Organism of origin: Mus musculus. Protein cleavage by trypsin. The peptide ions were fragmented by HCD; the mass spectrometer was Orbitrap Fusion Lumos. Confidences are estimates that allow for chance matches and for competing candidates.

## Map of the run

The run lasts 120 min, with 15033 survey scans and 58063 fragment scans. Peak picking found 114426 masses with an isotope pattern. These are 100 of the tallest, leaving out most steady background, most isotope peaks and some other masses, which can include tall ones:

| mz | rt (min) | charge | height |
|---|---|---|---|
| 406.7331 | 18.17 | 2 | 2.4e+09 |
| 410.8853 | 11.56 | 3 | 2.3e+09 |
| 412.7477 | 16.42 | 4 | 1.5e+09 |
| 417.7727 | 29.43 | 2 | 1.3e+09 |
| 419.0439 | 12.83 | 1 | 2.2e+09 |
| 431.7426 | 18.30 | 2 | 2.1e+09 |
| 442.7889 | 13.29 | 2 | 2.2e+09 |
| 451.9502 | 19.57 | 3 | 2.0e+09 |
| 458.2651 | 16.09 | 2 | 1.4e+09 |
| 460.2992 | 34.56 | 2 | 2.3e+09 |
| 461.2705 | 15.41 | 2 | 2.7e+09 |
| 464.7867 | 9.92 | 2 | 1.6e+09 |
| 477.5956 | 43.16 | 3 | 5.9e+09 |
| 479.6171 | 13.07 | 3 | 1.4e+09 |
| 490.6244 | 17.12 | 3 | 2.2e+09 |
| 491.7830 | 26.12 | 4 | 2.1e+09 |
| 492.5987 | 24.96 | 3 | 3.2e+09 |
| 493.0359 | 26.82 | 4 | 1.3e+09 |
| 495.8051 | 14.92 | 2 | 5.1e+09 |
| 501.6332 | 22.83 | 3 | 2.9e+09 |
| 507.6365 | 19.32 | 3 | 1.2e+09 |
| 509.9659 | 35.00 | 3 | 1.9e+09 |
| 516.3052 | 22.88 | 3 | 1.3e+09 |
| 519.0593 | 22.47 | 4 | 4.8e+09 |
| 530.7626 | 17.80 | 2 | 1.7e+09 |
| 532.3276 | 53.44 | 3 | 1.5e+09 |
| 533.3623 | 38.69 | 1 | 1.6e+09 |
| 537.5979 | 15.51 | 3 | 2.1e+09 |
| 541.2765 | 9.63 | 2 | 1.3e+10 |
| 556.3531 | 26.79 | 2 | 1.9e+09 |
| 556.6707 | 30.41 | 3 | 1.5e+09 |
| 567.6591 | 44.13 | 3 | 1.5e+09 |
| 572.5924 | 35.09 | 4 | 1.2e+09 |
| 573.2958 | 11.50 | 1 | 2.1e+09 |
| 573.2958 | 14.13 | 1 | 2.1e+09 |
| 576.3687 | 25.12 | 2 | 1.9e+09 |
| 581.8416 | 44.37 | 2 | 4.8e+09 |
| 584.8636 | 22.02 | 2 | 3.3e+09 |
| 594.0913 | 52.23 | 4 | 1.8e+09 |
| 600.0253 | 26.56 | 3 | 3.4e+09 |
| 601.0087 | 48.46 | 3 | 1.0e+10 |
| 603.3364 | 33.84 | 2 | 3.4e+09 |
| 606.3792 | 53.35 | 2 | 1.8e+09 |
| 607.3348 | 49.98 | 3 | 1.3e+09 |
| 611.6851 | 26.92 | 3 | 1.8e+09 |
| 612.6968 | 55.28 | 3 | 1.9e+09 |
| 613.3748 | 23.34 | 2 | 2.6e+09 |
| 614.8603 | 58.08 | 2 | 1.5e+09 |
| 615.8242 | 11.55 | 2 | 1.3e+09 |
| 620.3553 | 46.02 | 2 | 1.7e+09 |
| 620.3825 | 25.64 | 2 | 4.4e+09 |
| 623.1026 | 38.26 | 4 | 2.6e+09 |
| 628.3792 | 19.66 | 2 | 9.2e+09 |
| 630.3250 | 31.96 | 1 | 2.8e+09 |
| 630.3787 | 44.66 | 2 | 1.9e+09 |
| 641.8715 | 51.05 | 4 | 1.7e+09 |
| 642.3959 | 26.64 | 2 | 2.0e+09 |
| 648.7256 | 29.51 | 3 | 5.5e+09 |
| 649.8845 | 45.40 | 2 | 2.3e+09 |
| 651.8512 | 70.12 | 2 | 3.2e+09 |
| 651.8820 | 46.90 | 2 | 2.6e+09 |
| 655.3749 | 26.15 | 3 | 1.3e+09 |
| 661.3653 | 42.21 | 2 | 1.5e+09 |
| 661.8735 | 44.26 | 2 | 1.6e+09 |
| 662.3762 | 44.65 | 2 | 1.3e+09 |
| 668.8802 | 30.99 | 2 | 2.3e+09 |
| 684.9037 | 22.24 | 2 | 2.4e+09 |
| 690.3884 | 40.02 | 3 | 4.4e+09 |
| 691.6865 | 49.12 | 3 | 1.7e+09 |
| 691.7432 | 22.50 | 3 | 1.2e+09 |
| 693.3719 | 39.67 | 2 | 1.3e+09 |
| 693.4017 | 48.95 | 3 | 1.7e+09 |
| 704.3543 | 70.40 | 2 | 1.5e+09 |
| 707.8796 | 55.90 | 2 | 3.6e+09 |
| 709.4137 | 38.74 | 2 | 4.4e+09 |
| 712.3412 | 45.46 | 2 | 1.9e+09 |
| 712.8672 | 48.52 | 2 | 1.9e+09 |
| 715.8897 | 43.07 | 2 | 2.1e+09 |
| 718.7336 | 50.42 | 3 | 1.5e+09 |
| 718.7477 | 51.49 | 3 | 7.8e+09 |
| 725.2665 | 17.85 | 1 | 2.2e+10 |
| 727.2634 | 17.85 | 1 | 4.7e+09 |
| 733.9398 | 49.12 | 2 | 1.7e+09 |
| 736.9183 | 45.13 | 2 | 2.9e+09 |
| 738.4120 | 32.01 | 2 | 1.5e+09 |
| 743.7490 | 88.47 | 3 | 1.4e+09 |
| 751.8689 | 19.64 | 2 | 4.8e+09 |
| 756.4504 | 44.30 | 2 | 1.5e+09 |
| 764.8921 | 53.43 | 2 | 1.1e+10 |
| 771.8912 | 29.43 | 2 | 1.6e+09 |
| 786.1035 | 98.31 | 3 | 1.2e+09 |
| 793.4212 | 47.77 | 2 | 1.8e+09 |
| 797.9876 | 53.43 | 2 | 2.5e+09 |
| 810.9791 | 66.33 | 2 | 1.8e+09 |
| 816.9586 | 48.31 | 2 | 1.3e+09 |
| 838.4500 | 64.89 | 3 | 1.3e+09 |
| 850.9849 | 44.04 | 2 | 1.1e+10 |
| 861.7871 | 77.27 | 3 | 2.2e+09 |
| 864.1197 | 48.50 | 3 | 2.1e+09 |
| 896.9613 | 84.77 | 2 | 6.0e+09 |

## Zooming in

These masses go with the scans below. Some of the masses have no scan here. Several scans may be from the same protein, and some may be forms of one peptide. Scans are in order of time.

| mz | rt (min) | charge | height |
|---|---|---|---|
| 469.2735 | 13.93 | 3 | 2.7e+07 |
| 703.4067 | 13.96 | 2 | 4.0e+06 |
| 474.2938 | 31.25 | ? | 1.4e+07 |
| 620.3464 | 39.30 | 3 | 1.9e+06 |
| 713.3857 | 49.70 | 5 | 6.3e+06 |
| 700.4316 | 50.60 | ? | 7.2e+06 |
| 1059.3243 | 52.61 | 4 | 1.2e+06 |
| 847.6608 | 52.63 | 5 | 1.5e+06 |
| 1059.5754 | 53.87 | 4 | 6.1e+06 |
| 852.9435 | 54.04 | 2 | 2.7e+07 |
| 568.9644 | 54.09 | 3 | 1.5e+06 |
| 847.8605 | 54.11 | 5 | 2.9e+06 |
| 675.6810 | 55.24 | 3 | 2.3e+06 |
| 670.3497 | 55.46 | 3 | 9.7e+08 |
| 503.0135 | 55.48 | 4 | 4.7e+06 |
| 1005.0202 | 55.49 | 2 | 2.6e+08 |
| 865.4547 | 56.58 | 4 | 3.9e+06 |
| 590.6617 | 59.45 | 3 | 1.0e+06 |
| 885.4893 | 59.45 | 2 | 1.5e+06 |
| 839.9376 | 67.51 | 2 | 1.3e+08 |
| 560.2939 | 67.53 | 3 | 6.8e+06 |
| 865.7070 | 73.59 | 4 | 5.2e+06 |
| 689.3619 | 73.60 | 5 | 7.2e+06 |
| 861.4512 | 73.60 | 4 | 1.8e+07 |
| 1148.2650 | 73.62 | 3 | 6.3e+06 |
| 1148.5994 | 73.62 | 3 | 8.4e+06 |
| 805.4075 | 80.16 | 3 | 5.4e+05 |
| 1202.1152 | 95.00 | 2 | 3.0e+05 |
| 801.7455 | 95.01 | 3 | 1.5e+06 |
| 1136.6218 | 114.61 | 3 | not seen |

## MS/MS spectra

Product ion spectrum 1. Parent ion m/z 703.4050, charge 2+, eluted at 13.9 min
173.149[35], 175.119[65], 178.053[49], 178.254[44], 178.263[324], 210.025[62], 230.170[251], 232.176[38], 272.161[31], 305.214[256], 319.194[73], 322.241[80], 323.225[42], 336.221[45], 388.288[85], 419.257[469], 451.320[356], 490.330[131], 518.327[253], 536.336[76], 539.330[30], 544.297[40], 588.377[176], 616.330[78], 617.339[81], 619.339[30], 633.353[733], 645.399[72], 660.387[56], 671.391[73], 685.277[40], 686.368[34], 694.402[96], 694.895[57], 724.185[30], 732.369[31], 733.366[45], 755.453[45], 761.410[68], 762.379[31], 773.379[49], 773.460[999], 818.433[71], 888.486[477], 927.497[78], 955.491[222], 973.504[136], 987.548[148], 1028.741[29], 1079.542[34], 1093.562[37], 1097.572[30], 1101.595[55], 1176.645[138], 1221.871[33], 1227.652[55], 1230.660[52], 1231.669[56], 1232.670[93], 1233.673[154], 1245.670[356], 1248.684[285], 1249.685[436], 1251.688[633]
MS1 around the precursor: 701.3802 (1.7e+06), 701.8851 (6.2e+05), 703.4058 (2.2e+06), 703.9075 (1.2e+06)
Best match: [+304.2071]-NVN[+0.9840]AGGHK[+304.2071]
Estimated confidence: 99%
Other candidates: none
Source protein: Non-selective voltage-gated ion channel VDAC1 (Vdac1, Q60932)
Marked peaks: whole tag at 305.214, b1 at 419.257, y1 at 451.320, a2 at 490.330, b2 at 518.327, y2 at 588.377, b3-NH3 at 616.330, b3 at 633.353, y3 at 645.399, precursor-H2O++ at 694.402, precursor-NH3++ at 694.895, b5 at 761.410, y5 at 773.460, b6 at 818.433, y6 at 888.486, a7 at 927.497, b7 at 955.491, y7 at 987.548

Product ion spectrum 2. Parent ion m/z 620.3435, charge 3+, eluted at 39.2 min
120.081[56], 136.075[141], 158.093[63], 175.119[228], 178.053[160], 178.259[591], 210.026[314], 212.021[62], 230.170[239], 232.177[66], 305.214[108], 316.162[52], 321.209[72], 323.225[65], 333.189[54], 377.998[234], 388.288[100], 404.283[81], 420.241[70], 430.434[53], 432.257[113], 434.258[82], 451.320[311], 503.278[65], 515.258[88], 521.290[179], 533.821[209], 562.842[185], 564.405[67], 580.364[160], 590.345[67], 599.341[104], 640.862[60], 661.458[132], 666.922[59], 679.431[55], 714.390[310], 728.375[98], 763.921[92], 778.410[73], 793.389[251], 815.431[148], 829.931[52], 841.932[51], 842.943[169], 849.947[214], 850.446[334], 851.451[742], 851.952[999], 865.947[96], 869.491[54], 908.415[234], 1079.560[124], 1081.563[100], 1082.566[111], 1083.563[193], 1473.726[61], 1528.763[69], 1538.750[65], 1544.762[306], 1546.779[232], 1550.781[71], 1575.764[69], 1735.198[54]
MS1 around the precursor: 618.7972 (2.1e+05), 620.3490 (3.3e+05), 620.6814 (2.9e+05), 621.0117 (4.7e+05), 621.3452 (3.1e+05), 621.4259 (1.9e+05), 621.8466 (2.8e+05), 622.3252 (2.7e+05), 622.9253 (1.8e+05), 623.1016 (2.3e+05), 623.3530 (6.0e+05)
Best match: [+304.2071]-VK[+304.2071]DDMTEVTGR
Estimated confidence: 99%
Other candidates: none
Source protein: Protein argonaute-1 (Ago1, Q8CJG1)
Marked peaks: y1-NH3 at 158.093, y1 at 175.119, whole tag at 305.214, y3-NH3 at 316.162, y3 at 333.189, b1 at 404.283, y4 at 432.257, b4++ at 533.821, b5-H2O++ at 590.345, b5++ at 599.341, b6-H2O++ at 640.862, b7++ at 714.390, y10++ at 728.375, b8++ at 763.921, y7 at 793.389, y8 at 908.415

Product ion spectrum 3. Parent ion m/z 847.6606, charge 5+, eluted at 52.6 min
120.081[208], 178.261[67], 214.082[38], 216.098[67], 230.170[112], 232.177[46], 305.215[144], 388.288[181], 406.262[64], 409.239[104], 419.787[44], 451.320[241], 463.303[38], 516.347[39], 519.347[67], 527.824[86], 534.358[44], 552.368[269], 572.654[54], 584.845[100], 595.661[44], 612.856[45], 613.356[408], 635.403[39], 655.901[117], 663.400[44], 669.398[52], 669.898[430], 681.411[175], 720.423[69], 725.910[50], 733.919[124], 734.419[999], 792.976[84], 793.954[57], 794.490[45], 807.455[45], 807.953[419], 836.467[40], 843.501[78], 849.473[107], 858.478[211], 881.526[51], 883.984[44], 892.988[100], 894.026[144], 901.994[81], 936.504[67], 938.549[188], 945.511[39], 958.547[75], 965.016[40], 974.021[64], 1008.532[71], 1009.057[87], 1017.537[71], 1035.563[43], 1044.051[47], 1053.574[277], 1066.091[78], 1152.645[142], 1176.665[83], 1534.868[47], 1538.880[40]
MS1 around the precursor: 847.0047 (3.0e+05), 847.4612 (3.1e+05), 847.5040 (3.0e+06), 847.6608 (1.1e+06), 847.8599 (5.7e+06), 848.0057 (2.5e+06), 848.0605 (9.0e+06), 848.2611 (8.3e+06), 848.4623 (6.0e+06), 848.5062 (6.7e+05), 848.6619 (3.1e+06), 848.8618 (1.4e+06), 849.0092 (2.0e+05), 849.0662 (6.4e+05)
Best match: [+304.2071]-TK[+304.2071]SENGLEFTSSGSANTETTK[+304.2071]VNGSLETK[+304.2071]
Estimated confidence: 99%
Other candidates: none
Source protein: Non-selective voltage-gated ion channel VDAC1 (Vdac1, Q60932)
Marked peaks: imm. F at 120.081, internal NT at 216.098, whole tag at 305.215, b1 at 406.262, b2++ at 419.787, y1 at 451.320, b3++ at 463.303, b4++ at 527.824, y2-H2O at 534.358, y2 at 552.368, b5++ at 584.845, b6++ at 613.356, internal TTK[+304.2071] at 635.403, y3-H2O at 663.400, b7++ at 669.898, y3 at 681.411, b8-NH3++ at 725.910, b8++ at 734.419, y4 at 794.490, b9++ at 807.953, b10-H2O++ at 849.473, b10++ at 858.478, y5 at 881.526, b11-H2O++ at 892.988, b11++ at 901.994, b12-H2O++ at 936.504, y6 at 938.549, b12++ at 945.511, b13-H2O++ at 965.016, b13++ at 974.021, b14-H2O++ at 1008.532, b14++ at 1017.537, y7-NH3 at 1035.563, b15-H2O++ at 1044.051

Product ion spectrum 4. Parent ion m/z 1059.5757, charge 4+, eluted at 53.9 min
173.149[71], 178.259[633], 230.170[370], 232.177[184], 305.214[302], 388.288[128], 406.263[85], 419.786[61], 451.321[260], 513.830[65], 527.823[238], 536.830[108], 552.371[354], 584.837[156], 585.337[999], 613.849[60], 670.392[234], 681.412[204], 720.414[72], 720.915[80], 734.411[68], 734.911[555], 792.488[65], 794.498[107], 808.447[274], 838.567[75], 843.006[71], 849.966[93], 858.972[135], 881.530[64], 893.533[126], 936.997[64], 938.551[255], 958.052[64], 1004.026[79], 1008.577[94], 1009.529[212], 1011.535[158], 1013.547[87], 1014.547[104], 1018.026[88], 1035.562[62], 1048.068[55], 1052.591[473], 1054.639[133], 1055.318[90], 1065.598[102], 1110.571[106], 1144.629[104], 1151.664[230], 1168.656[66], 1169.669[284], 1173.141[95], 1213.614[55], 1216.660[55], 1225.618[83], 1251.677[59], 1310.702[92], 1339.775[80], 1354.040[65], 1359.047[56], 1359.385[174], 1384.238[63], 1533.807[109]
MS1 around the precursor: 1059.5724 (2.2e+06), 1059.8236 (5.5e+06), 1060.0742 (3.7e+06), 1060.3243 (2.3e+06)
Against scan 3, this peptide measures about 1.01 Da heavier. Shared peaks include scan 3's b2++, b4++, y1, y2, y3, y4, y5 and y6. Moved by the same mass, divided by the ion's charge: scan 3's b5++ to 585.337, b6++ to 613.849, b7++ to 670.392, b8++ to 734.911, b9++ to 808.447.
Best match: [+304.2071]-TK[+304.2071]SEN[+0.9840]GLEFTSSGSANTETTK[+304.2071]VNGSLETK[+304.2071]
Estimated confidence: 99%
Other candidates: none
Source protein: Non-selective voltage-gated ion channel VDAC1 (Vdac1, Q60932)
Marked peaks: whole tag at 305.214, b1 at 406.263, b2++ at 419.786, y1 at 451.321, b4++ at 527.823, y2 at 552.371, b5++ at 585.337, b6++ at 613.849, b7++ at 670.392, y3 at 681.412, y15+++ at 734.411, b8++ at 734.911, y9++ at 792.488, y4 at 794.498, b9++ at 808.447, b2 at 838.567, y10++ at 843.006, b10-H2O++ at 849.966, b10++ at 858.972, y5 at 881.530, y11++ at 893.533, b12-H2O++ at 936.997, y6 at 938.551, y12++ at 958.052, y13++ at 1008.577, b14++ at 1018.026, y7-NH3 at 1035.562, y7 at 1052.591, b4 at 1054.639, precursor-NH3++++ at 1055.318, y14++ at 1065.598, b16++ at 1110.571, y16++ at 1144.629, y8 at 1151.664, b5 at 1169.669, y17++ at 1173.141, y18++ at 1216.660, b18++ at 1225.618, y19-NH3++ at 1251.677, y20++ at 1310.702, b7 at 1339.775, y21++ at 1384.238, y24++ at 1533.807

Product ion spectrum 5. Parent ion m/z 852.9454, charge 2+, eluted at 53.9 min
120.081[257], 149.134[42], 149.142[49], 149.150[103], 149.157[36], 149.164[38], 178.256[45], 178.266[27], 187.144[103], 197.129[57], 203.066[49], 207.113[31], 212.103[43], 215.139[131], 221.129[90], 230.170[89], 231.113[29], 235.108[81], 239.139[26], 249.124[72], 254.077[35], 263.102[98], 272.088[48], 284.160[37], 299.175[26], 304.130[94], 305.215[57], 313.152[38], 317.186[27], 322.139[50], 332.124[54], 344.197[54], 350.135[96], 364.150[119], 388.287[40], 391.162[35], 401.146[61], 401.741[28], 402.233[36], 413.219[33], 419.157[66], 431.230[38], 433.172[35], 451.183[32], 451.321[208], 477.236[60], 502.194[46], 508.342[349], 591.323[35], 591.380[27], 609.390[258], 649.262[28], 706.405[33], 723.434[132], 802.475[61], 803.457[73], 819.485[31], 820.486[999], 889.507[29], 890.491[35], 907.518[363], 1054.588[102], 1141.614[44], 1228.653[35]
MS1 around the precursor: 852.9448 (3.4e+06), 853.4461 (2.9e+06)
Best match: LTFDSSFSPNTGK[+304.2071]
Estimated confidence: 99%
Other candidates: none
Source protein: Non-selective voltage-gated ion channel VDAC1 (Vdac1, Q60932)
Marked peaks: imm. F at 120.081, a2 at 187.144, b2-H2O at 197.129, internal DS at 203.066, internal SF-CO at 207.113, internal PN at 212.103, b2 at 215.139, internal TF-CO at 221.129, internal TF-H2O at 231.113, internal SF at 235.108, internal TF at 249.124, internal FD at 263.102, internal SSF-H2O at 304.130, whole tag at 305.215, internal PNT at 313.152, internal SSF at 322.139, internal FDS-H2O at 332.124, b3-H2O at 344.197, internal FDS at 350.135, internal TFD at 364.150, internal TFDS at 451.183, y1 at 451.321, b4 at 477.236, y2 at 508.342, y3-H2O at 591.380, y3 at 609.390, y4-NH3 at 706.405, y4 at 723.434, y5-H2O at 802.475, y5-NH3 at 803.457, y5 at 820.486, y6-H2O at 889.507, y6-NH3 at 890.491, y6 at 907.518, y7 at 1054.588, y8 at 1141.614, y9 at 1228.653

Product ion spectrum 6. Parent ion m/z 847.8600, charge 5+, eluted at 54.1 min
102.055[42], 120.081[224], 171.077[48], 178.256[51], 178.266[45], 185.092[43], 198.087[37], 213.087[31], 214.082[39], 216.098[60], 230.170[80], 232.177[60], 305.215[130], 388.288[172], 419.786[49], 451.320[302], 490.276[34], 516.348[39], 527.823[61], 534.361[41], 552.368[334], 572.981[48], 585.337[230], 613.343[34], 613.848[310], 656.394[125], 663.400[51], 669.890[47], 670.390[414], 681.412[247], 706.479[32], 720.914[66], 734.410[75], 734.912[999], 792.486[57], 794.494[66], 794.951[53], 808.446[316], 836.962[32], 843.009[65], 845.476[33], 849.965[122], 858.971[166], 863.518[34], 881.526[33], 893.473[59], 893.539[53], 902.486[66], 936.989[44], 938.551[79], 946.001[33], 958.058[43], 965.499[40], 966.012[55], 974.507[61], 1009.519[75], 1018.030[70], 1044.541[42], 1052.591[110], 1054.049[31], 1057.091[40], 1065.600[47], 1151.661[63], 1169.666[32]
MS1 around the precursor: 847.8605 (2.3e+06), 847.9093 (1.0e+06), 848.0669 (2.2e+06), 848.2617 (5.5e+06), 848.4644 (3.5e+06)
The same neutral mass as scan 4, at another charge and at about the same time. Shared peaks include that scan's y7, y8, y9++, y10++, y11++, y12++, y14++ and y15+++.
Best match: [+304.2071]-TK[+304.2071]SEN[+0.9840]GLEFTSSGSANTETTK[+304.2071]VNGSLETK[+304.2071]
Estimated confidence: 98%
Other candidates: none
Source protein: Non-selective voltage-gated ion channel VDAC1 (Vdac1, Q60932)
Marked peaks: imm. E at 102.055, imm. F at 120.081, internal NT-H2O at 198.087, internal NT at 216.098, whole tag at 305.215, b2++ at 419.786, y1 at 451.320, b4++ at 527.823, y2-H2O at 534.361, y2 at 552.368, b5++ at 585.337, b6++ at 613.848, y3-H2O at 663.400, b7++ at 670.390, y3 at 681.412, y15+++ at 734.410, b8++ at 734.912, y9++ at 792.486, y4 at 794.494, b9++ at 808.446, y10++ at 843.009, b10-H2O++ at 849.965, b10++ at 858.971, y5-H2O at 863.518, y5 at 881.526, b11-H2O++ at 893.473, y11++ at 893.539, b11++ at 902.486, b12-H2O++ at 936.989, y6 at 938.551, b12++ at 946.001, y12++ at 958.058, b13-H2O++ at 965.499, b13++ at 974.507, b14-NH3++ at 1009.519, b14++ at 1018.030, b15-H2O++ at 1044.541, y7 at 1052.591, y14-NH3++ at 1057.091, y14++ at 1065.600, y8 at 1151.661, b5 at 1169.666

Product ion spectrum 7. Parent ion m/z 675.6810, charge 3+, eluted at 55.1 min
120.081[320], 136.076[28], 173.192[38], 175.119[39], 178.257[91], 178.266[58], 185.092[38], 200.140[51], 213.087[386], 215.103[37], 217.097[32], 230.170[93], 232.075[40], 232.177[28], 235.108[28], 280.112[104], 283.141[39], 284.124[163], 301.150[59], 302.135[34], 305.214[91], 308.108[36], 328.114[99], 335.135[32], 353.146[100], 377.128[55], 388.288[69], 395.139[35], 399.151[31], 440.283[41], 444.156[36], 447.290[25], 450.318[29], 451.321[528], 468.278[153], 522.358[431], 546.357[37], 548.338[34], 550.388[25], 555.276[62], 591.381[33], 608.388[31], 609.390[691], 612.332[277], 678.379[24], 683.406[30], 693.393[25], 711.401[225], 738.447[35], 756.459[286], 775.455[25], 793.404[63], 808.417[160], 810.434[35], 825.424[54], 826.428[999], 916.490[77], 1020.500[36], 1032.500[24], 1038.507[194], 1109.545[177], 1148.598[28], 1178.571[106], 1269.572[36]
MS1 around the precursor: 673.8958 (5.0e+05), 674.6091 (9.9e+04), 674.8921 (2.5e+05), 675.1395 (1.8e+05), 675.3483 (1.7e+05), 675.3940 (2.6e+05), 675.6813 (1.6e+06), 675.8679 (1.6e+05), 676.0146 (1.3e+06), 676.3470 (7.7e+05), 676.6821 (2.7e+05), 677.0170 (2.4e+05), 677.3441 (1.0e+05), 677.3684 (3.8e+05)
Best match: not identified

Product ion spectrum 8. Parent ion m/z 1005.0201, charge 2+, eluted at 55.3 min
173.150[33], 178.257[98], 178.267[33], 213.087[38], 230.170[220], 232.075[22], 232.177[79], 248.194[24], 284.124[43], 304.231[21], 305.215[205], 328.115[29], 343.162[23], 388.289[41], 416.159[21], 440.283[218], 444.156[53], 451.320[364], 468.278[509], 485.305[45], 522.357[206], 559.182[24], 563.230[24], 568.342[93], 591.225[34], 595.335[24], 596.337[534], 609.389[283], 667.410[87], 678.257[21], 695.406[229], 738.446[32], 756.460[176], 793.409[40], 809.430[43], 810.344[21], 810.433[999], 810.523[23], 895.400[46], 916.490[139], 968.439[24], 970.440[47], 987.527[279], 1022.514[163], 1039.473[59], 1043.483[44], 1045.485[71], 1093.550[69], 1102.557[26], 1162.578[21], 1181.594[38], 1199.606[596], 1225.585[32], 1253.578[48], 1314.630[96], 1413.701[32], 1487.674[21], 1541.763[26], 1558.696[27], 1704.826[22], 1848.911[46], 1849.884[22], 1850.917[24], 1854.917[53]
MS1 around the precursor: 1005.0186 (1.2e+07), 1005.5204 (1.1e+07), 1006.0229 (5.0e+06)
Best match: [+304.2071]-YQVDPDAC[+57.0215]FSAK[+304.2071]
Estimated confidence: 99%
Other candidates: none
Source protein: Non-selective voltage-gated ion channel VDAC1 (Vdac1, Q60932)
Marked peaks: internal DP at 213.087, internal AC[+57.0215] at 232.075, internal PDA at 284.124, whole tag at 305.215, internal DPD at 328.115, internal QVD at 343.162, a1 at 440.283, internal PDAC[+57.0215] at 444.156, y1 at 451.320, b1 at 468.278, y2 at 522.357, a2 at 568.342, internal PDAC[+57.0215]F at 591.225, b2 at 596.337, y3 at 609.389, a3 at 667.410, internal PDAC[+57.0215]FS at 678.257, b3 at 695.406, y4-H2O at 738.446, y4 at 756.460, b4-NH3 at 793.409, b4 at 810.433, y5 at 916.490, y6 at 987.527, b6 at 1022.514, b7 at 1093.550, y7 at 1102.557, y8-H2O at 1181.594, y8 at 1199.606, a8 at 1225.585, b8 at 1253.578, y9 at 1314.630, y10 at 1413.701, b10 at 1487.674, y11 at 1541.763

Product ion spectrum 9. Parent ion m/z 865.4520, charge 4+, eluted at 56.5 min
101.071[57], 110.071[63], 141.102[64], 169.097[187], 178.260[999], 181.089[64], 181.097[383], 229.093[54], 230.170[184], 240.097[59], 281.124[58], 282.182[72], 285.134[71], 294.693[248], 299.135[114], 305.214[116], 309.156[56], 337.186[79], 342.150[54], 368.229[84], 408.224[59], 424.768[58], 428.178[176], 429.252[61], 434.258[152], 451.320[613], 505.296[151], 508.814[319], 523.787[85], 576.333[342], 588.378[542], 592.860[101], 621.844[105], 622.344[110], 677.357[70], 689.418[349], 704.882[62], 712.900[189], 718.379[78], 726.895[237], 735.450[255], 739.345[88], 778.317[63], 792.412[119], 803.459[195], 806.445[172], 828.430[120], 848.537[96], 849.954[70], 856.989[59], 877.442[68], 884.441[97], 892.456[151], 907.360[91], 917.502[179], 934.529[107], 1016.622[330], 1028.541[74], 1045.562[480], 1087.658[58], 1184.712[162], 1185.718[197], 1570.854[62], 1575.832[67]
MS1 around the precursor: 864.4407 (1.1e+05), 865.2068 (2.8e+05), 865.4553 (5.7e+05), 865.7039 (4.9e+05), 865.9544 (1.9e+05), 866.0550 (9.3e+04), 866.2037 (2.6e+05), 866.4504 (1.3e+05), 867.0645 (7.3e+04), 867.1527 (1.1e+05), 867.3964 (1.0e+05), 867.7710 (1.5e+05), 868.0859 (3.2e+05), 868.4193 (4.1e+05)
Best match: [+304.2071]-EAALNNQPM[+15.9949]QVMAEPSNEPAPALFHK[+304.2071]
Estimated confidence: 50%
Other candidates: [+304.2071]-EAALNNQPMQVM[+15.9949]AEPSNEPAPALFHK[+304.2071] - 50%
Localization is not certain.
Source protein: Histone-lysine N-methyltransferase Smyd1 (Smyd1, P97443)
Marked peaks, taking the likeliest candidate: imm. Q at 101.071, imm. H at 110.071, internal PA-CO at 141.102, internal PA at 169.097, internal NN at 229.093, internal PSN-H2O at 281.124, internal PAL at 282.182, internal FH at 285.134, y2++ at 294.693, internal PSN at 299.135, whole tag at 305.214, internal PAPA at 337.186, y3++ at 368.229, y4++ at 424.768, internal EPSN at 428.178, internal PALF at 429.252, b1 at 434.258, y1 at 451.320, b2 at 505.296, y6++ at 508.814, b3 at 576.333, y2 at 588.378, y8++ at 592.860, b4 at 689.418, y3 at 735.450, b5 at 803.459, y12++ at 806.445, y4 at 848.537, b6 at 917.502, y6 at 1016.622, b7-NH3 at 1028.541, b7 at 1045.562, y7 at 1087.658, y8 at 1184.712, y8 iso1 at 1185.718

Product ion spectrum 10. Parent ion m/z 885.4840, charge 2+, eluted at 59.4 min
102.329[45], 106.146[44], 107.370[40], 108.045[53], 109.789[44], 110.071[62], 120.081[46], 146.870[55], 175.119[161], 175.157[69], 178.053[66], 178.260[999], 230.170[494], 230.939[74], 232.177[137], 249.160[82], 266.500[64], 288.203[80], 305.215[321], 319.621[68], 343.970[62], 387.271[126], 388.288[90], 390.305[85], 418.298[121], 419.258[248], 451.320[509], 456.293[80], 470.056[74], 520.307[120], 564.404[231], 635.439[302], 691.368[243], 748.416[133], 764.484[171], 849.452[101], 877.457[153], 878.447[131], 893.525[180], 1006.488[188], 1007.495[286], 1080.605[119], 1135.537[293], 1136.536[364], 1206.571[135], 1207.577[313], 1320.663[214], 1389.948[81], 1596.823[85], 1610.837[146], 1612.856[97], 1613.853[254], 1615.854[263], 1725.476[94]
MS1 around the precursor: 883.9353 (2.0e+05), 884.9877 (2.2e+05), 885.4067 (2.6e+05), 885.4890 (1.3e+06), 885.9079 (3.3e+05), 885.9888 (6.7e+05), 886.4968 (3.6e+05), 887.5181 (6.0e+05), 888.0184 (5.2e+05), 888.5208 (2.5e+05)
Best match: [+304.2071]-NTGNWEEALK[+304.2071]
Estimated confidence: 90%
Other candidates: none
Source protein: tRNA methyltransferase 10 homolog C (Trmt10c, Q3UFY8)
Marked peaks: whole tag at 305.215, b1 at 419.258, y1 at 451.320, b2 at 520.307, y2 at 564.404, y3 at 635.439, b4 at 691.368, y4 at 764.484, a5 at 849.452, b5 at 877.457, y5 at 893.525, b6 at 1006.488, b7 at 1135.537, b7 iso1 at 1136.536, b8 at 1206.571

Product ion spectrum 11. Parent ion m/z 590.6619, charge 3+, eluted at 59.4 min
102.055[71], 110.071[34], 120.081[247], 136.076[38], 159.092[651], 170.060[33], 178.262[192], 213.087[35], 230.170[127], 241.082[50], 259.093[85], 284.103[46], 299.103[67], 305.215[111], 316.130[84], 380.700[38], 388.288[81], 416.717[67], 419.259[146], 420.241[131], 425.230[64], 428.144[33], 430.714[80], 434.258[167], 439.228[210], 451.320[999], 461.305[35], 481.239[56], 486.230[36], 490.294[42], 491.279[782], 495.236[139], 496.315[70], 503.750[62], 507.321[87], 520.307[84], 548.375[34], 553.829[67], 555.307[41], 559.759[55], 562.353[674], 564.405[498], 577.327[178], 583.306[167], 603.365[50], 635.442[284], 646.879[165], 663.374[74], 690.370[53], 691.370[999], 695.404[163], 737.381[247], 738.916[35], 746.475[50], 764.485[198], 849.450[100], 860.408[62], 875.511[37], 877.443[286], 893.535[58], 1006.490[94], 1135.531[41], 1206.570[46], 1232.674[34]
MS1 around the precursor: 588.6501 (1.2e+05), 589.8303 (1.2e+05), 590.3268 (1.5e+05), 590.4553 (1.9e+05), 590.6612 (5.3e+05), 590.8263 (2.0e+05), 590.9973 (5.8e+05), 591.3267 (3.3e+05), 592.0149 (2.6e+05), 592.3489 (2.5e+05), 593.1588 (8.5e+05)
Same neutral mass as scan 10, in a different charge state and at about the same time. Recurring here: that scan's b6, b7, b8, y1, y2, y3, y4 and y5.
Best match: [+304.2071]-NTGNWEEALK[+304.2071]
Estimated confidence: 99%
Other candidates: none
Source protein: tRNA methyltransferase 10 homolog C (Trmt10c, Q3UFY8)
Marked peaks: imm. E at 102.055, imm. W at 159.092, internal EE-H2O at 241.082, internal EE at 259.093, whole tag at 305.215, internal WE at 316.130, b1 at 419.259, y1 at 451.320, b2 at 520.307, y2 at 564.405, b3 at 577.327, y3 at 635.442, a4 at 663.374, b4 at 691.370, y4-H2O at 746.475, y4 at 764.485, a5 at 849.450, y5-H2O at 875.511, b5 at 877.443, y5 at 893.535, b6 at 1006.490, b7 at 1135.531, b8 at 1206.570, y8-H2O at 1232.674

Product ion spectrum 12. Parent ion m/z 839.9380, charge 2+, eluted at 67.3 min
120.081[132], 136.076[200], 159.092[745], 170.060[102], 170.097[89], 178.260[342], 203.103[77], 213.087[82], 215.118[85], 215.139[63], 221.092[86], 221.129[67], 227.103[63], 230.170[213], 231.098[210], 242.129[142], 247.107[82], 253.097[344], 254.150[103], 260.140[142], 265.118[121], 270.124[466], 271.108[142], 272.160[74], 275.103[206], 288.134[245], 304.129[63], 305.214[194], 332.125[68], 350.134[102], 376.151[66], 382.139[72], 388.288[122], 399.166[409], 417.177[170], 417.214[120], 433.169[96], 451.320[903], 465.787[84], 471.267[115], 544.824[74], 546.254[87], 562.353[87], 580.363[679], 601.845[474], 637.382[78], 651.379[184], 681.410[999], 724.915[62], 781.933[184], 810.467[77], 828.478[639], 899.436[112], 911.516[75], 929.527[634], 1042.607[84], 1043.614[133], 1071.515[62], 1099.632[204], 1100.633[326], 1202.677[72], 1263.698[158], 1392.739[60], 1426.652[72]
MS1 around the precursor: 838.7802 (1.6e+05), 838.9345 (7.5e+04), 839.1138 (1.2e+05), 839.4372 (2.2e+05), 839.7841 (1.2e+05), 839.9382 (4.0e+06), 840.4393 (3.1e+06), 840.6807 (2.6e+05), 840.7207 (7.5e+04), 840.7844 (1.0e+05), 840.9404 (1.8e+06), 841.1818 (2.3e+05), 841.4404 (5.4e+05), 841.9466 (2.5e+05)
Best match: WTEYGLTFTEK[+304.2071]
Estimated confidence: 99%
Other candidates: none
Source protein: Non-selective voltage-gated ion channel VDAC1 (Vdac1, Q60932)
Marked peaks: imm. F at 120.081, imm. Y at 136.076, imm. W at 159.092, internal TE-CO at 203.103, internal TE-H2O at 213.087, internal LT at 215.139, internal YG at 221.092, internal TE at 231.098, internal GLT-H2O at 254.150, a2 at 260.140, b2-H2O at 270.124, internal GLT at 272.160, b2 at 288.134, whole tag at 305.214, internal EYG-H2O at 332.125, internal EYG at 350.134, b3-H2O at 399.166, b3 at 417.177, y1 at 451.320, y2-H2O at 562.353, y2 at 580.363, y3 at 681.410, y4-H2O at 810.467, y4 at 828.478, y5-H2O at 911.516, y5 at 929.527, y6 at 1042.607, y7 at 1099.632

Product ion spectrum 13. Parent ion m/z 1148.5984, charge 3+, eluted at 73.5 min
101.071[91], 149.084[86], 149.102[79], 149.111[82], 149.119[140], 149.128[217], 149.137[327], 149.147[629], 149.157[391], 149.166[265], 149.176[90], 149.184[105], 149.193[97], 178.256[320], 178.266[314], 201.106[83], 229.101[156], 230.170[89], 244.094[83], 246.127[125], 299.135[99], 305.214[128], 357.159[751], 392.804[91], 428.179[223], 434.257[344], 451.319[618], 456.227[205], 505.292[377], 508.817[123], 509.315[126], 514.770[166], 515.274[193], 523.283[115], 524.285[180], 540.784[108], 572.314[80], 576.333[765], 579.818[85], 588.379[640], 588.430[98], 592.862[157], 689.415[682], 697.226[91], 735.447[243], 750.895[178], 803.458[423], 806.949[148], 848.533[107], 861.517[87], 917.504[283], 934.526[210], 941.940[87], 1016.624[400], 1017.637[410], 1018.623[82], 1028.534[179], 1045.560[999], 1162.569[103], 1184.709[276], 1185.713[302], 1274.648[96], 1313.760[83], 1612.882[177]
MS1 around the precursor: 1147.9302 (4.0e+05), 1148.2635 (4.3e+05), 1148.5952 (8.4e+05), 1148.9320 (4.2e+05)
Best match: [+304.2071]-EAALNNQPMQVMAEPSN[+0.9840]EPAPALFHK[+304.2071]
Estimated confidence: 70%
Other candidates: [+304.2071]-EAALNNQPMQVMAEPSNEPAPALFHK[+304.2071] picked at isotope +1 - 20%
The extra dalton could be deamidation or an isotope peak.
Source protein: Histone-lysine N-methyltransferase Smyd1 (Smyd1, P97443)
Marked peaks, taking the likeliest candidate: imm. Q at 101.071, internal PM-CO at 201.106, internal PM at 229.101, whole tag at 305.214, internal QPM at 357.159, b1 at 434.257, y1 at 451.319, internal PMQV at 456.227, b2 at 505.292, y6++ at 508.817, y6++ iso1 at 509.315, b3 at 576.333, y2 at 588.379, y8++ at 592.862, b4 at 689.415, y3 at 735.447, b5 at 803.458, y4 at 848.533, b6 at 917.504, y6 at 1016.624, b7-NH3 at 1028.534, b7 at 1045.560, y8 at 1184.709, y8 iso1 at 1185.713, y9 at 1313.760, y12 at 1612.882

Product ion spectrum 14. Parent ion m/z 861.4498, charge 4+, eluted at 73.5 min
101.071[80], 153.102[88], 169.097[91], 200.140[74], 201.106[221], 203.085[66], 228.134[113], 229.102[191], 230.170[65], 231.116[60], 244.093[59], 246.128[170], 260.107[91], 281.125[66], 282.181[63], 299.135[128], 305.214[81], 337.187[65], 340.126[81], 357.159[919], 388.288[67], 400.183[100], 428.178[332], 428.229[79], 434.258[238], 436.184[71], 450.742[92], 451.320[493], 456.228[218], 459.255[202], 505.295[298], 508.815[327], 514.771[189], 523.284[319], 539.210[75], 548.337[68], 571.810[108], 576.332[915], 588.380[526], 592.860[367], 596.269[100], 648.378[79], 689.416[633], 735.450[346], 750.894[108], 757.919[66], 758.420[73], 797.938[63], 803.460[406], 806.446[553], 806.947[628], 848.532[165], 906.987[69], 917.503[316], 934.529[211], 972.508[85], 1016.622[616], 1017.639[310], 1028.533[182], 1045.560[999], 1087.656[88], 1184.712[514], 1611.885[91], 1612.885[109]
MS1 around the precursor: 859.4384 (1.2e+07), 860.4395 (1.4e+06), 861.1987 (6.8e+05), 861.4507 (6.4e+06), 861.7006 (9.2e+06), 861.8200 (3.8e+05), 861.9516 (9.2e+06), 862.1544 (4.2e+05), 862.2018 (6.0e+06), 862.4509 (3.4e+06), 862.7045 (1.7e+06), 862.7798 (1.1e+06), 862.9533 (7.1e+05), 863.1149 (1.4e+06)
Best match: [+304.2071]-EAALNNQPMQVMAEPSNEPAPALFHK[+304.2071]
Estimated confidence: 99%
Other candidates: none
Source protein: Histone-lysine N-methyltransferase Smyd1 (Smyd1, P97443)
Marked peaks: imm. Q at 101.071, internal PA at 169.097, internal LN-CO at 200.140, internal PM-CO at 201.106, internal MA at 203.085, internal LN at 228.134, internal PM at 229.102, internal VM at 231.116, internal NE at 244.093, internal MQ at 260.107, internal PSN-H2O at 281.125, internal PAL at 282.181, internal PSN at 299.135, whole tag at 305.214, internal PAPA at 337.187, internal QPM at 357.159, internal EPSN at 428.178, b1 at 434.258, y1 at 451.320, internal PMQV at 456.228, b2 at 505.295, y6++ at 508.815, a3 at 548.337, b3 at 576.332, y2 at 588.380, y8++ at 592.860, internal PSNEPA at 596.269, y9-H2O++ at 648.378, b4 at 689.416, y3 at 735.450, y11++ at 757.919, y11++ iso1 at 758.420, y12-NH3++ at 797.938, b5 at 803.460, y12++ at 806.446, y12++ iso1 at 806.947, y4 at 848.532, b6 at 917.503, y6 at 1016.622, b7-NH3 at 1028.533, b7 at 1045.560, y7 at 1087.656, y8 at 1184.712, y12 at 1611.885, y12 iso1 at 1612.885

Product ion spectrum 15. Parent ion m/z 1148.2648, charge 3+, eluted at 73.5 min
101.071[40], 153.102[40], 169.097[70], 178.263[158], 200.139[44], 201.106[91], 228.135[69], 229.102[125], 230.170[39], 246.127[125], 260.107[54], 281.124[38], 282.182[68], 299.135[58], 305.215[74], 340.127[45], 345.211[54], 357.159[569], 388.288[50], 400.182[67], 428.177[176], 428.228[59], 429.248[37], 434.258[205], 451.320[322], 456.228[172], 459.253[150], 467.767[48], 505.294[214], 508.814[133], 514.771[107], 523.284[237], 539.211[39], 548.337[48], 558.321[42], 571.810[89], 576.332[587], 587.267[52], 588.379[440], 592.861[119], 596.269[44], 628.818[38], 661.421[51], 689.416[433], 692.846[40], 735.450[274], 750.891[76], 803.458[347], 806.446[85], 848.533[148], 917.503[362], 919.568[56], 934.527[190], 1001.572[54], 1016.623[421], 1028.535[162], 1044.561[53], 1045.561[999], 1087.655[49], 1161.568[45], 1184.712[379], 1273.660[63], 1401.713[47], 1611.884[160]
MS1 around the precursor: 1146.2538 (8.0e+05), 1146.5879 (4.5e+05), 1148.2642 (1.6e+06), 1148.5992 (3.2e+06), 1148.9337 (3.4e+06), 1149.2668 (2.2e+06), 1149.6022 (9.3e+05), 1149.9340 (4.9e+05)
The same neutral mass as scan 14, at another charge and at about the same time. Shared peaks include scan 14's y4, y6, y6++, y7, y8, y8++, y12 and y12++.
Best match: [+304.2071]-EAALNNQPMQVMAEPSNEPAPALFHK[+304.2071]
Estimated confidence: 99%
Other candidates: none
Source protein: Histone-lysine N-methyltransferase Smyd1 (Smyd1, P97443)
Marked peaks: imm. Q at 101.071, internal PA at 169.097, internal LN-CO at 200.139, internal PM-CO at 201.106, internal LN at 228.135, internal PM at 229.102, internal MQ at 260.107, internal PSN-H2O at 281.124, internal PAL at 282.182, internal PSN at 299.135, whole tag at 305.215, internal QPM at 357.159, internal EPSN at 428.177, internal PALF at 429.248, b1 at 434.258, y1 at 451.320, internal PMQV at 456.228, b2 at 505.294, y6++ at 508.814, a3 at 548.337, b3-H2O at 558.321, b3 at 576.332, internal PMQVM at 587.267, y2 at 588.379, y8++ at 592.861, internal PSNEPA at 596.269, a4 at 661.421, b4 at 689.416, y3 at 735.450, b5 at 803.458, y12++ at 806.446, y4 at 848.533, b6 at 917.503, y5 at 919.568, y6 at 1016.623, b7-NH3 at 1028.535, b7 at 1045.561, y7 at 1087.655, y8 at 1184.712, b9 at 1273.660, b10 at 1401.713, y12 at 1611.884

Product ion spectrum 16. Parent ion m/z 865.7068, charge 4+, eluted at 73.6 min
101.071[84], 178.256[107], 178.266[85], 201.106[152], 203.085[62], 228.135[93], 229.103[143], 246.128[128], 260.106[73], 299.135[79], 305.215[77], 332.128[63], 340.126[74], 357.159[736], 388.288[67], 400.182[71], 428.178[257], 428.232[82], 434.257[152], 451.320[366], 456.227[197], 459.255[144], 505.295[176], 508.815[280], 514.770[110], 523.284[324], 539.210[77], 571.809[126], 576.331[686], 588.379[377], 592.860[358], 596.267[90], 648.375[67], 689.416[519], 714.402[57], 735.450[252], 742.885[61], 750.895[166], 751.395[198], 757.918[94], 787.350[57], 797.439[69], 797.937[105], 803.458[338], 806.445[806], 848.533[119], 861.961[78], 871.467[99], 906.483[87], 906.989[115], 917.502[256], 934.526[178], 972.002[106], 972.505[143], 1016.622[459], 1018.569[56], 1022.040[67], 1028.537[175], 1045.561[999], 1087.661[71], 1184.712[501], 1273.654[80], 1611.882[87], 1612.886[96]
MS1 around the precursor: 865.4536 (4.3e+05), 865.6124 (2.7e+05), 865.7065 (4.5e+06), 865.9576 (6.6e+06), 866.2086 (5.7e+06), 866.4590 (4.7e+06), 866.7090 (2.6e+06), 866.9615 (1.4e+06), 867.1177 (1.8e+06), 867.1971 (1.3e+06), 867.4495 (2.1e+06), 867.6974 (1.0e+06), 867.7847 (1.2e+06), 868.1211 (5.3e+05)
Best match: [+304.2071]-EAALNNQPMQVM[+15.9949]AEPSNEPAPALFHK[+304.2071] picked at isotope +1
Estimated confidence: 80%
Other candidates: [+304.2071]-EAALNNQPM[+15.9949]QVMAEPSNEPAPALFHK[+304.2071] picked at isotope +1 - 5%
Localization is not certain.
Source protein: Histone-lysine N-methyltransferase Smyd1 (Smyd1, P97443)
Marked peaks, taking the likeliest candidate: imm. Q at 101.071, internal PM-CO at 201.106, internal LN at 228.135, internal PM at 229.103, internal MQ at 260.106, internal PSN at 299.135, whole tag at 305.215, internal QPM at 357.159, internal EPSN at 428.178, b1 at 434.257, y1 at 451.320, internal PMQV at 456.227, b2 at 505.295, y6++ at 508.815, b3 at 576.331, y2 at 588.379, y8++ at 592.860, internal PSNEPA at 596.267, y9-H2O++ at 648.375, b4 at 689.416, y10++ at 714.402, y3 at 735.450, y11++ at 757.918, y12-H2O++ at 797.439, y12-NH3++ at 797.937, b5 at 803.458, y12++ at 806.445, y4 at 848.533, y13-H2O++ at 861.961, y14++ at 906.483, y14++ iso1 at 906.989, b6 at 917.502, y6 at 1016.622, b7-NH3 at 1028.537, b7 at 1045.561, y7 at 1087.661, y8 at 1184.712, b9 at 1273.654, y12 at 1611.882, y12 iso1 at 1612.886

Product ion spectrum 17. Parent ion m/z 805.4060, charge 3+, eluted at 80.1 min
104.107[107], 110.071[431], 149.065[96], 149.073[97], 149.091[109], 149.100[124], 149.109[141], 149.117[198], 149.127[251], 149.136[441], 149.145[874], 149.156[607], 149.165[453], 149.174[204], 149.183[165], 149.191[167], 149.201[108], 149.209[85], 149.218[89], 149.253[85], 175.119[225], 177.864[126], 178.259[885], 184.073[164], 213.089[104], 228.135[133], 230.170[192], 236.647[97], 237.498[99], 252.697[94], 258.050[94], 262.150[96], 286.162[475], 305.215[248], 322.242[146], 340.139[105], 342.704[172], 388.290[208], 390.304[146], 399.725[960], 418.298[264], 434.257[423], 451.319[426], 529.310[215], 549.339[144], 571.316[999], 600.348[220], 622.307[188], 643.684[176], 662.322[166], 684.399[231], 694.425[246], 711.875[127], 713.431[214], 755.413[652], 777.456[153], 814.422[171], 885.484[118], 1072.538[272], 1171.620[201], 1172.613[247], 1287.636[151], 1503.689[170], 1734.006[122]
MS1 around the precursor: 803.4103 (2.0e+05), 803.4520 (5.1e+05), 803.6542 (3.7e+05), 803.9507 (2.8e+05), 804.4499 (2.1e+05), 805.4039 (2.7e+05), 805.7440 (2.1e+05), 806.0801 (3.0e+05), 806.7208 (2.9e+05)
Best match: [+304.2071]-EHINLGC[+57.0215]DVD[-18.0106]FDIAGPSIR
Estimated confidence: 45%
Other candidates: [+304.2071]-EHINLGC[+57.0215]DVDFD[-18.0106]IAGPSIR - 45%
Localization is not certain.
Source protein: Non-selective voltage-gated ion channel VDAC1 (Vdac1, Q60932)
Marked peaks, taking the likeliest candidate: imm. H at 110.071, y1 at 175.119, y4-NH3++ at 228.135, y4++ at 236.647, b2++ at 286.162, whole tag at 305.215, b3++ at 342.704, b4++ at 399.725, b1 at 434.257, y5 at 529.310, b2 at 571.316, y6 at 600.348, b8++ at 622.307, b3 at 684.399, y7 at 713.431, y10 at 1072.538, y11 at 1171.620, y11 iso1 at 1172.613, y14 at 1503.689

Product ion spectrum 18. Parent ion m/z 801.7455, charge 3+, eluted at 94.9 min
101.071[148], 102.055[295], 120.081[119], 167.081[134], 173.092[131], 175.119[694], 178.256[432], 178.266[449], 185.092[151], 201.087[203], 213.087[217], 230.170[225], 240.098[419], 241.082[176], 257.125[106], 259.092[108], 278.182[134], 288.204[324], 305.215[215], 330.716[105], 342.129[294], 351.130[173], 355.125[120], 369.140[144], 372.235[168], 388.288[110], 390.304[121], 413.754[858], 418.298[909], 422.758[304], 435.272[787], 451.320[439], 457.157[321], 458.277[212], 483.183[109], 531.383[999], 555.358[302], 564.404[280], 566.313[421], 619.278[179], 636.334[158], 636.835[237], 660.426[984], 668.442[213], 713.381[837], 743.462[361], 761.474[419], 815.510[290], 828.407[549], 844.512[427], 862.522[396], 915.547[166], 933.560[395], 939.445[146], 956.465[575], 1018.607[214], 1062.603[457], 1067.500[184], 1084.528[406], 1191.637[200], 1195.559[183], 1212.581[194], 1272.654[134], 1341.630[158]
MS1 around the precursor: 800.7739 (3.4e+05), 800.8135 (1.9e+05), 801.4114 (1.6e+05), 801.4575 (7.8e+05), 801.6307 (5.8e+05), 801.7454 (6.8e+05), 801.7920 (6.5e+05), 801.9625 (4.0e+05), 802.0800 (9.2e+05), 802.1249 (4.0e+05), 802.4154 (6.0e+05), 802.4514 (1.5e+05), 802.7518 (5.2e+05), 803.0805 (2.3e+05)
Best match: [+304.2071]-LLETTAEEQQQDFMFLR
Estimated confidence: 99%
Other candidates: none
Source protein: tRNA methyltransferase 10 homolog C (Trmt10c, Q3UFY8)
Marked peaks: imm. Q at 101.071, imm. E at 102.055, imm. F at 120.081, internal TA at 173.092, y1 at 175.119, internal AE at 201.087, internal EE-H2O at 241.082, internal QQ at 257.125, internal EE at 259.092, y2 at 288.204, whole tag at 305.215, a1 at 390.304, b1 at 418.298, y3 at 435.272, b2 at 531.383, y4 at 566.313, b3 at 660.426, y5 at 713.381, b4-H2O at 743.462, b4 at 761.474, y6 at 828.407, b5-H2O at 844.512, b5 at 862.522, b6-H2O at 915.547, b6 at 933.560, y7-NH3 at 939.445, y7 at 956.465, b7 at 1062.603, y8-NH3 at 1067.500, y8 at 1084.528, b8 at 1191.637, y9-NH3 at 1195.559, y9 at 1212.581, y10 at 1341.630

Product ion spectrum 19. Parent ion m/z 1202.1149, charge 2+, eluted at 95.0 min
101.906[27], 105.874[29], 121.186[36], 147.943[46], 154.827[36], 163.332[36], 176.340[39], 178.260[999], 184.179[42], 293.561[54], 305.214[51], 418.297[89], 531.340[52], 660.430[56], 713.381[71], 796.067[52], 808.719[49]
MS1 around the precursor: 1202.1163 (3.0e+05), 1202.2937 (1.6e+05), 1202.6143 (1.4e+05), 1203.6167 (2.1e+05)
The same neutral mass as scan 18, at another charge and at about the same time. Shared peaks include scan 18's b1, b3 and y5.
Best match: [+304.2071]-LLETTAEEQQQDFMFLR
Estimated confidence: 60%
Other candidates: other - 40%
Source protein: tRNA methyltransferase 10 homolog C (Trmt10c, Q3UFY8), if the peptide is right
Marked peaks: whole tag at 305.214, b1 at 418.297, b3 at 660.430, y5 at 713.381

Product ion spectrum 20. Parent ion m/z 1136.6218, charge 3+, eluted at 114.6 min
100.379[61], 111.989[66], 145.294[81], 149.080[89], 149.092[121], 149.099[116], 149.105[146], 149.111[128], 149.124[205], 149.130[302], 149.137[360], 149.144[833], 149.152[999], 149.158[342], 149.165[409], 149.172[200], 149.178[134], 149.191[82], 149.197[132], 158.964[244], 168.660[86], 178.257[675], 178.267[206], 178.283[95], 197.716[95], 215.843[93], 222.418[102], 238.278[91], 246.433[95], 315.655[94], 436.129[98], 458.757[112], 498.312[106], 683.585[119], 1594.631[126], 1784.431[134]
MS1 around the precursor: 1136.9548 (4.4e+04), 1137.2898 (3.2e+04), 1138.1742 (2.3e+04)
Best match: not identified

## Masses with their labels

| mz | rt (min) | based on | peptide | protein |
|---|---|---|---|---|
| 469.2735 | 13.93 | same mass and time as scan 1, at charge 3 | [+304.2071]-NVN[+0.9840]AGGHK[+304.2071] | Vdac1 |
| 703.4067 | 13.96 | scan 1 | [+304.2071]-NVN[+0.9840]AGGHK[+304.2071] | Vdac1 |
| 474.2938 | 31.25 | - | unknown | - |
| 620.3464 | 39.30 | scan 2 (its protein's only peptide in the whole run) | [+304.2071]-VK[+304.2071]DDMTEVTGR | Ago1 (rests on one peptide) |
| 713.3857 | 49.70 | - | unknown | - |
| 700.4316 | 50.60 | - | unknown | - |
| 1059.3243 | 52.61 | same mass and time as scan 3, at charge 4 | [+304.2071]-TK[+304.2071]SENGLEFTSSGSANTETTK[+304.2071]VNGSLETK[+304.2071] | Vdac1 |
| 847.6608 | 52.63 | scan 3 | [+304.2071]-TK[+304.2071]SENGLEFTSSGSANTETTK[+304.2071]VNGSLETK[+304.2071] | Vdac1 |
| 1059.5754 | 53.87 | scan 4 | [+304.2071]-TK[+304.2071]SEN[+0.9840]GLEFTSSGSANTETTK[+304.2071]VNGSLETK[+304.2071] | Vdac1 |
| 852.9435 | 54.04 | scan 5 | LTFDSSFSPNTGK[+304.2071] | Vdac1 |
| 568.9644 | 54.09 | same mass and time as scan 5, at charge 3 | LTFDSSFSPNTGK[+304.2071] | Vdac1 |
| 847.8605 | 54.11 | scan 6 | [+304.2071]-TK[+304.2071]SEN[+0.9840]GLEFTSSGSANTETTK[+304.2071]VNGSLETK[+304.2071] | Vdac1 |
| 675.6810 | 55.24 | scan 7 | unknown | - |
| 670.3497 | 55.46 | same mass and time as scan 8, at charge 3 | [+304.2071]-YQVDPDAC[+57.0215]FSAK[+304.2071] | Vdac1 |
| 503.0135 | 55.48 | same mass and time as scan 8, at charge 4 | [+304.2071]-YQVDPDAC[+57.0215]FSAK[+304.2071] | Vdac1 |
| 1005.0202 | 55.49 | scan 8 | [+304.2071]-YQVDPDAC[+57.0215]FSAK[+304.2071] | Vdac1 |
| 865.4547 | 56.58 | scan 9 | [+304.2071]-EAALNNQPM[+15.9949]QVMAEPSNEPAPALFHK[+304.2071] (site uncertain) | Smyd1 |
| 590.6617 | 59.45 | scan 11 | [+304.2071]-NTGNWEEALK[+304.2071] | Trmt10c |
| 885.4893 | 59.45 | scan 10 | [+304.2071]-NTGNWEEALK[+304.2071] | Trmt10c |
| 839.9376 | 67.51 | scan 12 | WTEYGLTFTEK[+304.2071] | Vdac1 |
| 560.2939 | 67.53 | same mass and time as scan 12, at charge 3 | WTEYGLTFTEK[+304.2071] | Vdac1 |
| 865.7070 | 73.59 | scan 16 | [+304.2071]-EAALNNQPMQVM[+15.9949]AEPSNEPAPALFHK[+304.2071] picked at isotope +1 (site uncertain) | Smyd1 |
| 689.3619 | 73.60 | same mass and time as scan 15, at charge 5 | [+304.2071]-EAALNNQPMQVMAEPSNEPAPALFHK[+304.2071] | Smyd1 |
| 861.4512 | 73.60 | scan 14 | [+304.2071]-EAALNNQPMQVMAEPSNEPAPALFHK[+304.2071] | Smyd1 |
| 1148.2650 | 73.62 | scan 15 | [+304.2071]-EAALNNQPMQVMAEPSNEPAPALFHK[+304.2071] | Smyd1 |
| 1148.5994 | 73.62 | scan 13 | [+304.2071]-EAALNNQPMQVMAEPSN[+0.9840]EPAPALFHK[+304.2071] (uncertain) | Smyd1 |
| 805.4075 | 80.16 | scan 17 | [+304.2071]-EHINLGC[+57.0215]DVD[-18.0106]FDIAGPSIR (site uncertain) | Vdac1 |
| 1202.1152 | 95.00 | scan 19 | [+304.2071]-LLETTAEEQQQDFMFLR (uncertain) | Trmt10c, if the peptide is right |
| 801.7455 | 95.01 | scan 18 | [+304.2071]-LLETTAEEQQQDFMFLR | Trmt10c |
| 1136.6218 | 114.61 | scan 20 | unknown | - |

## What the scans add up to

- Scans 1, 3, 4, 5, 6, 8, 12 and 17: 6 peptides of Non-selective voltage-gated ion channel VDAC1 (Vdac1, Q60932). These scans cover residues 46-74, 77-87, 110-122, 134-152, 238-249 and 280-287 of its 296 residues.
- Scans 10, 11 and 18: 2 peptides of tRNA methyltransferase 10 homolog C (Trmt10c, Q3UFY8). These scans cover residues 160-176 and 360-369 of its 414 residues. Scan 19 may belong here too.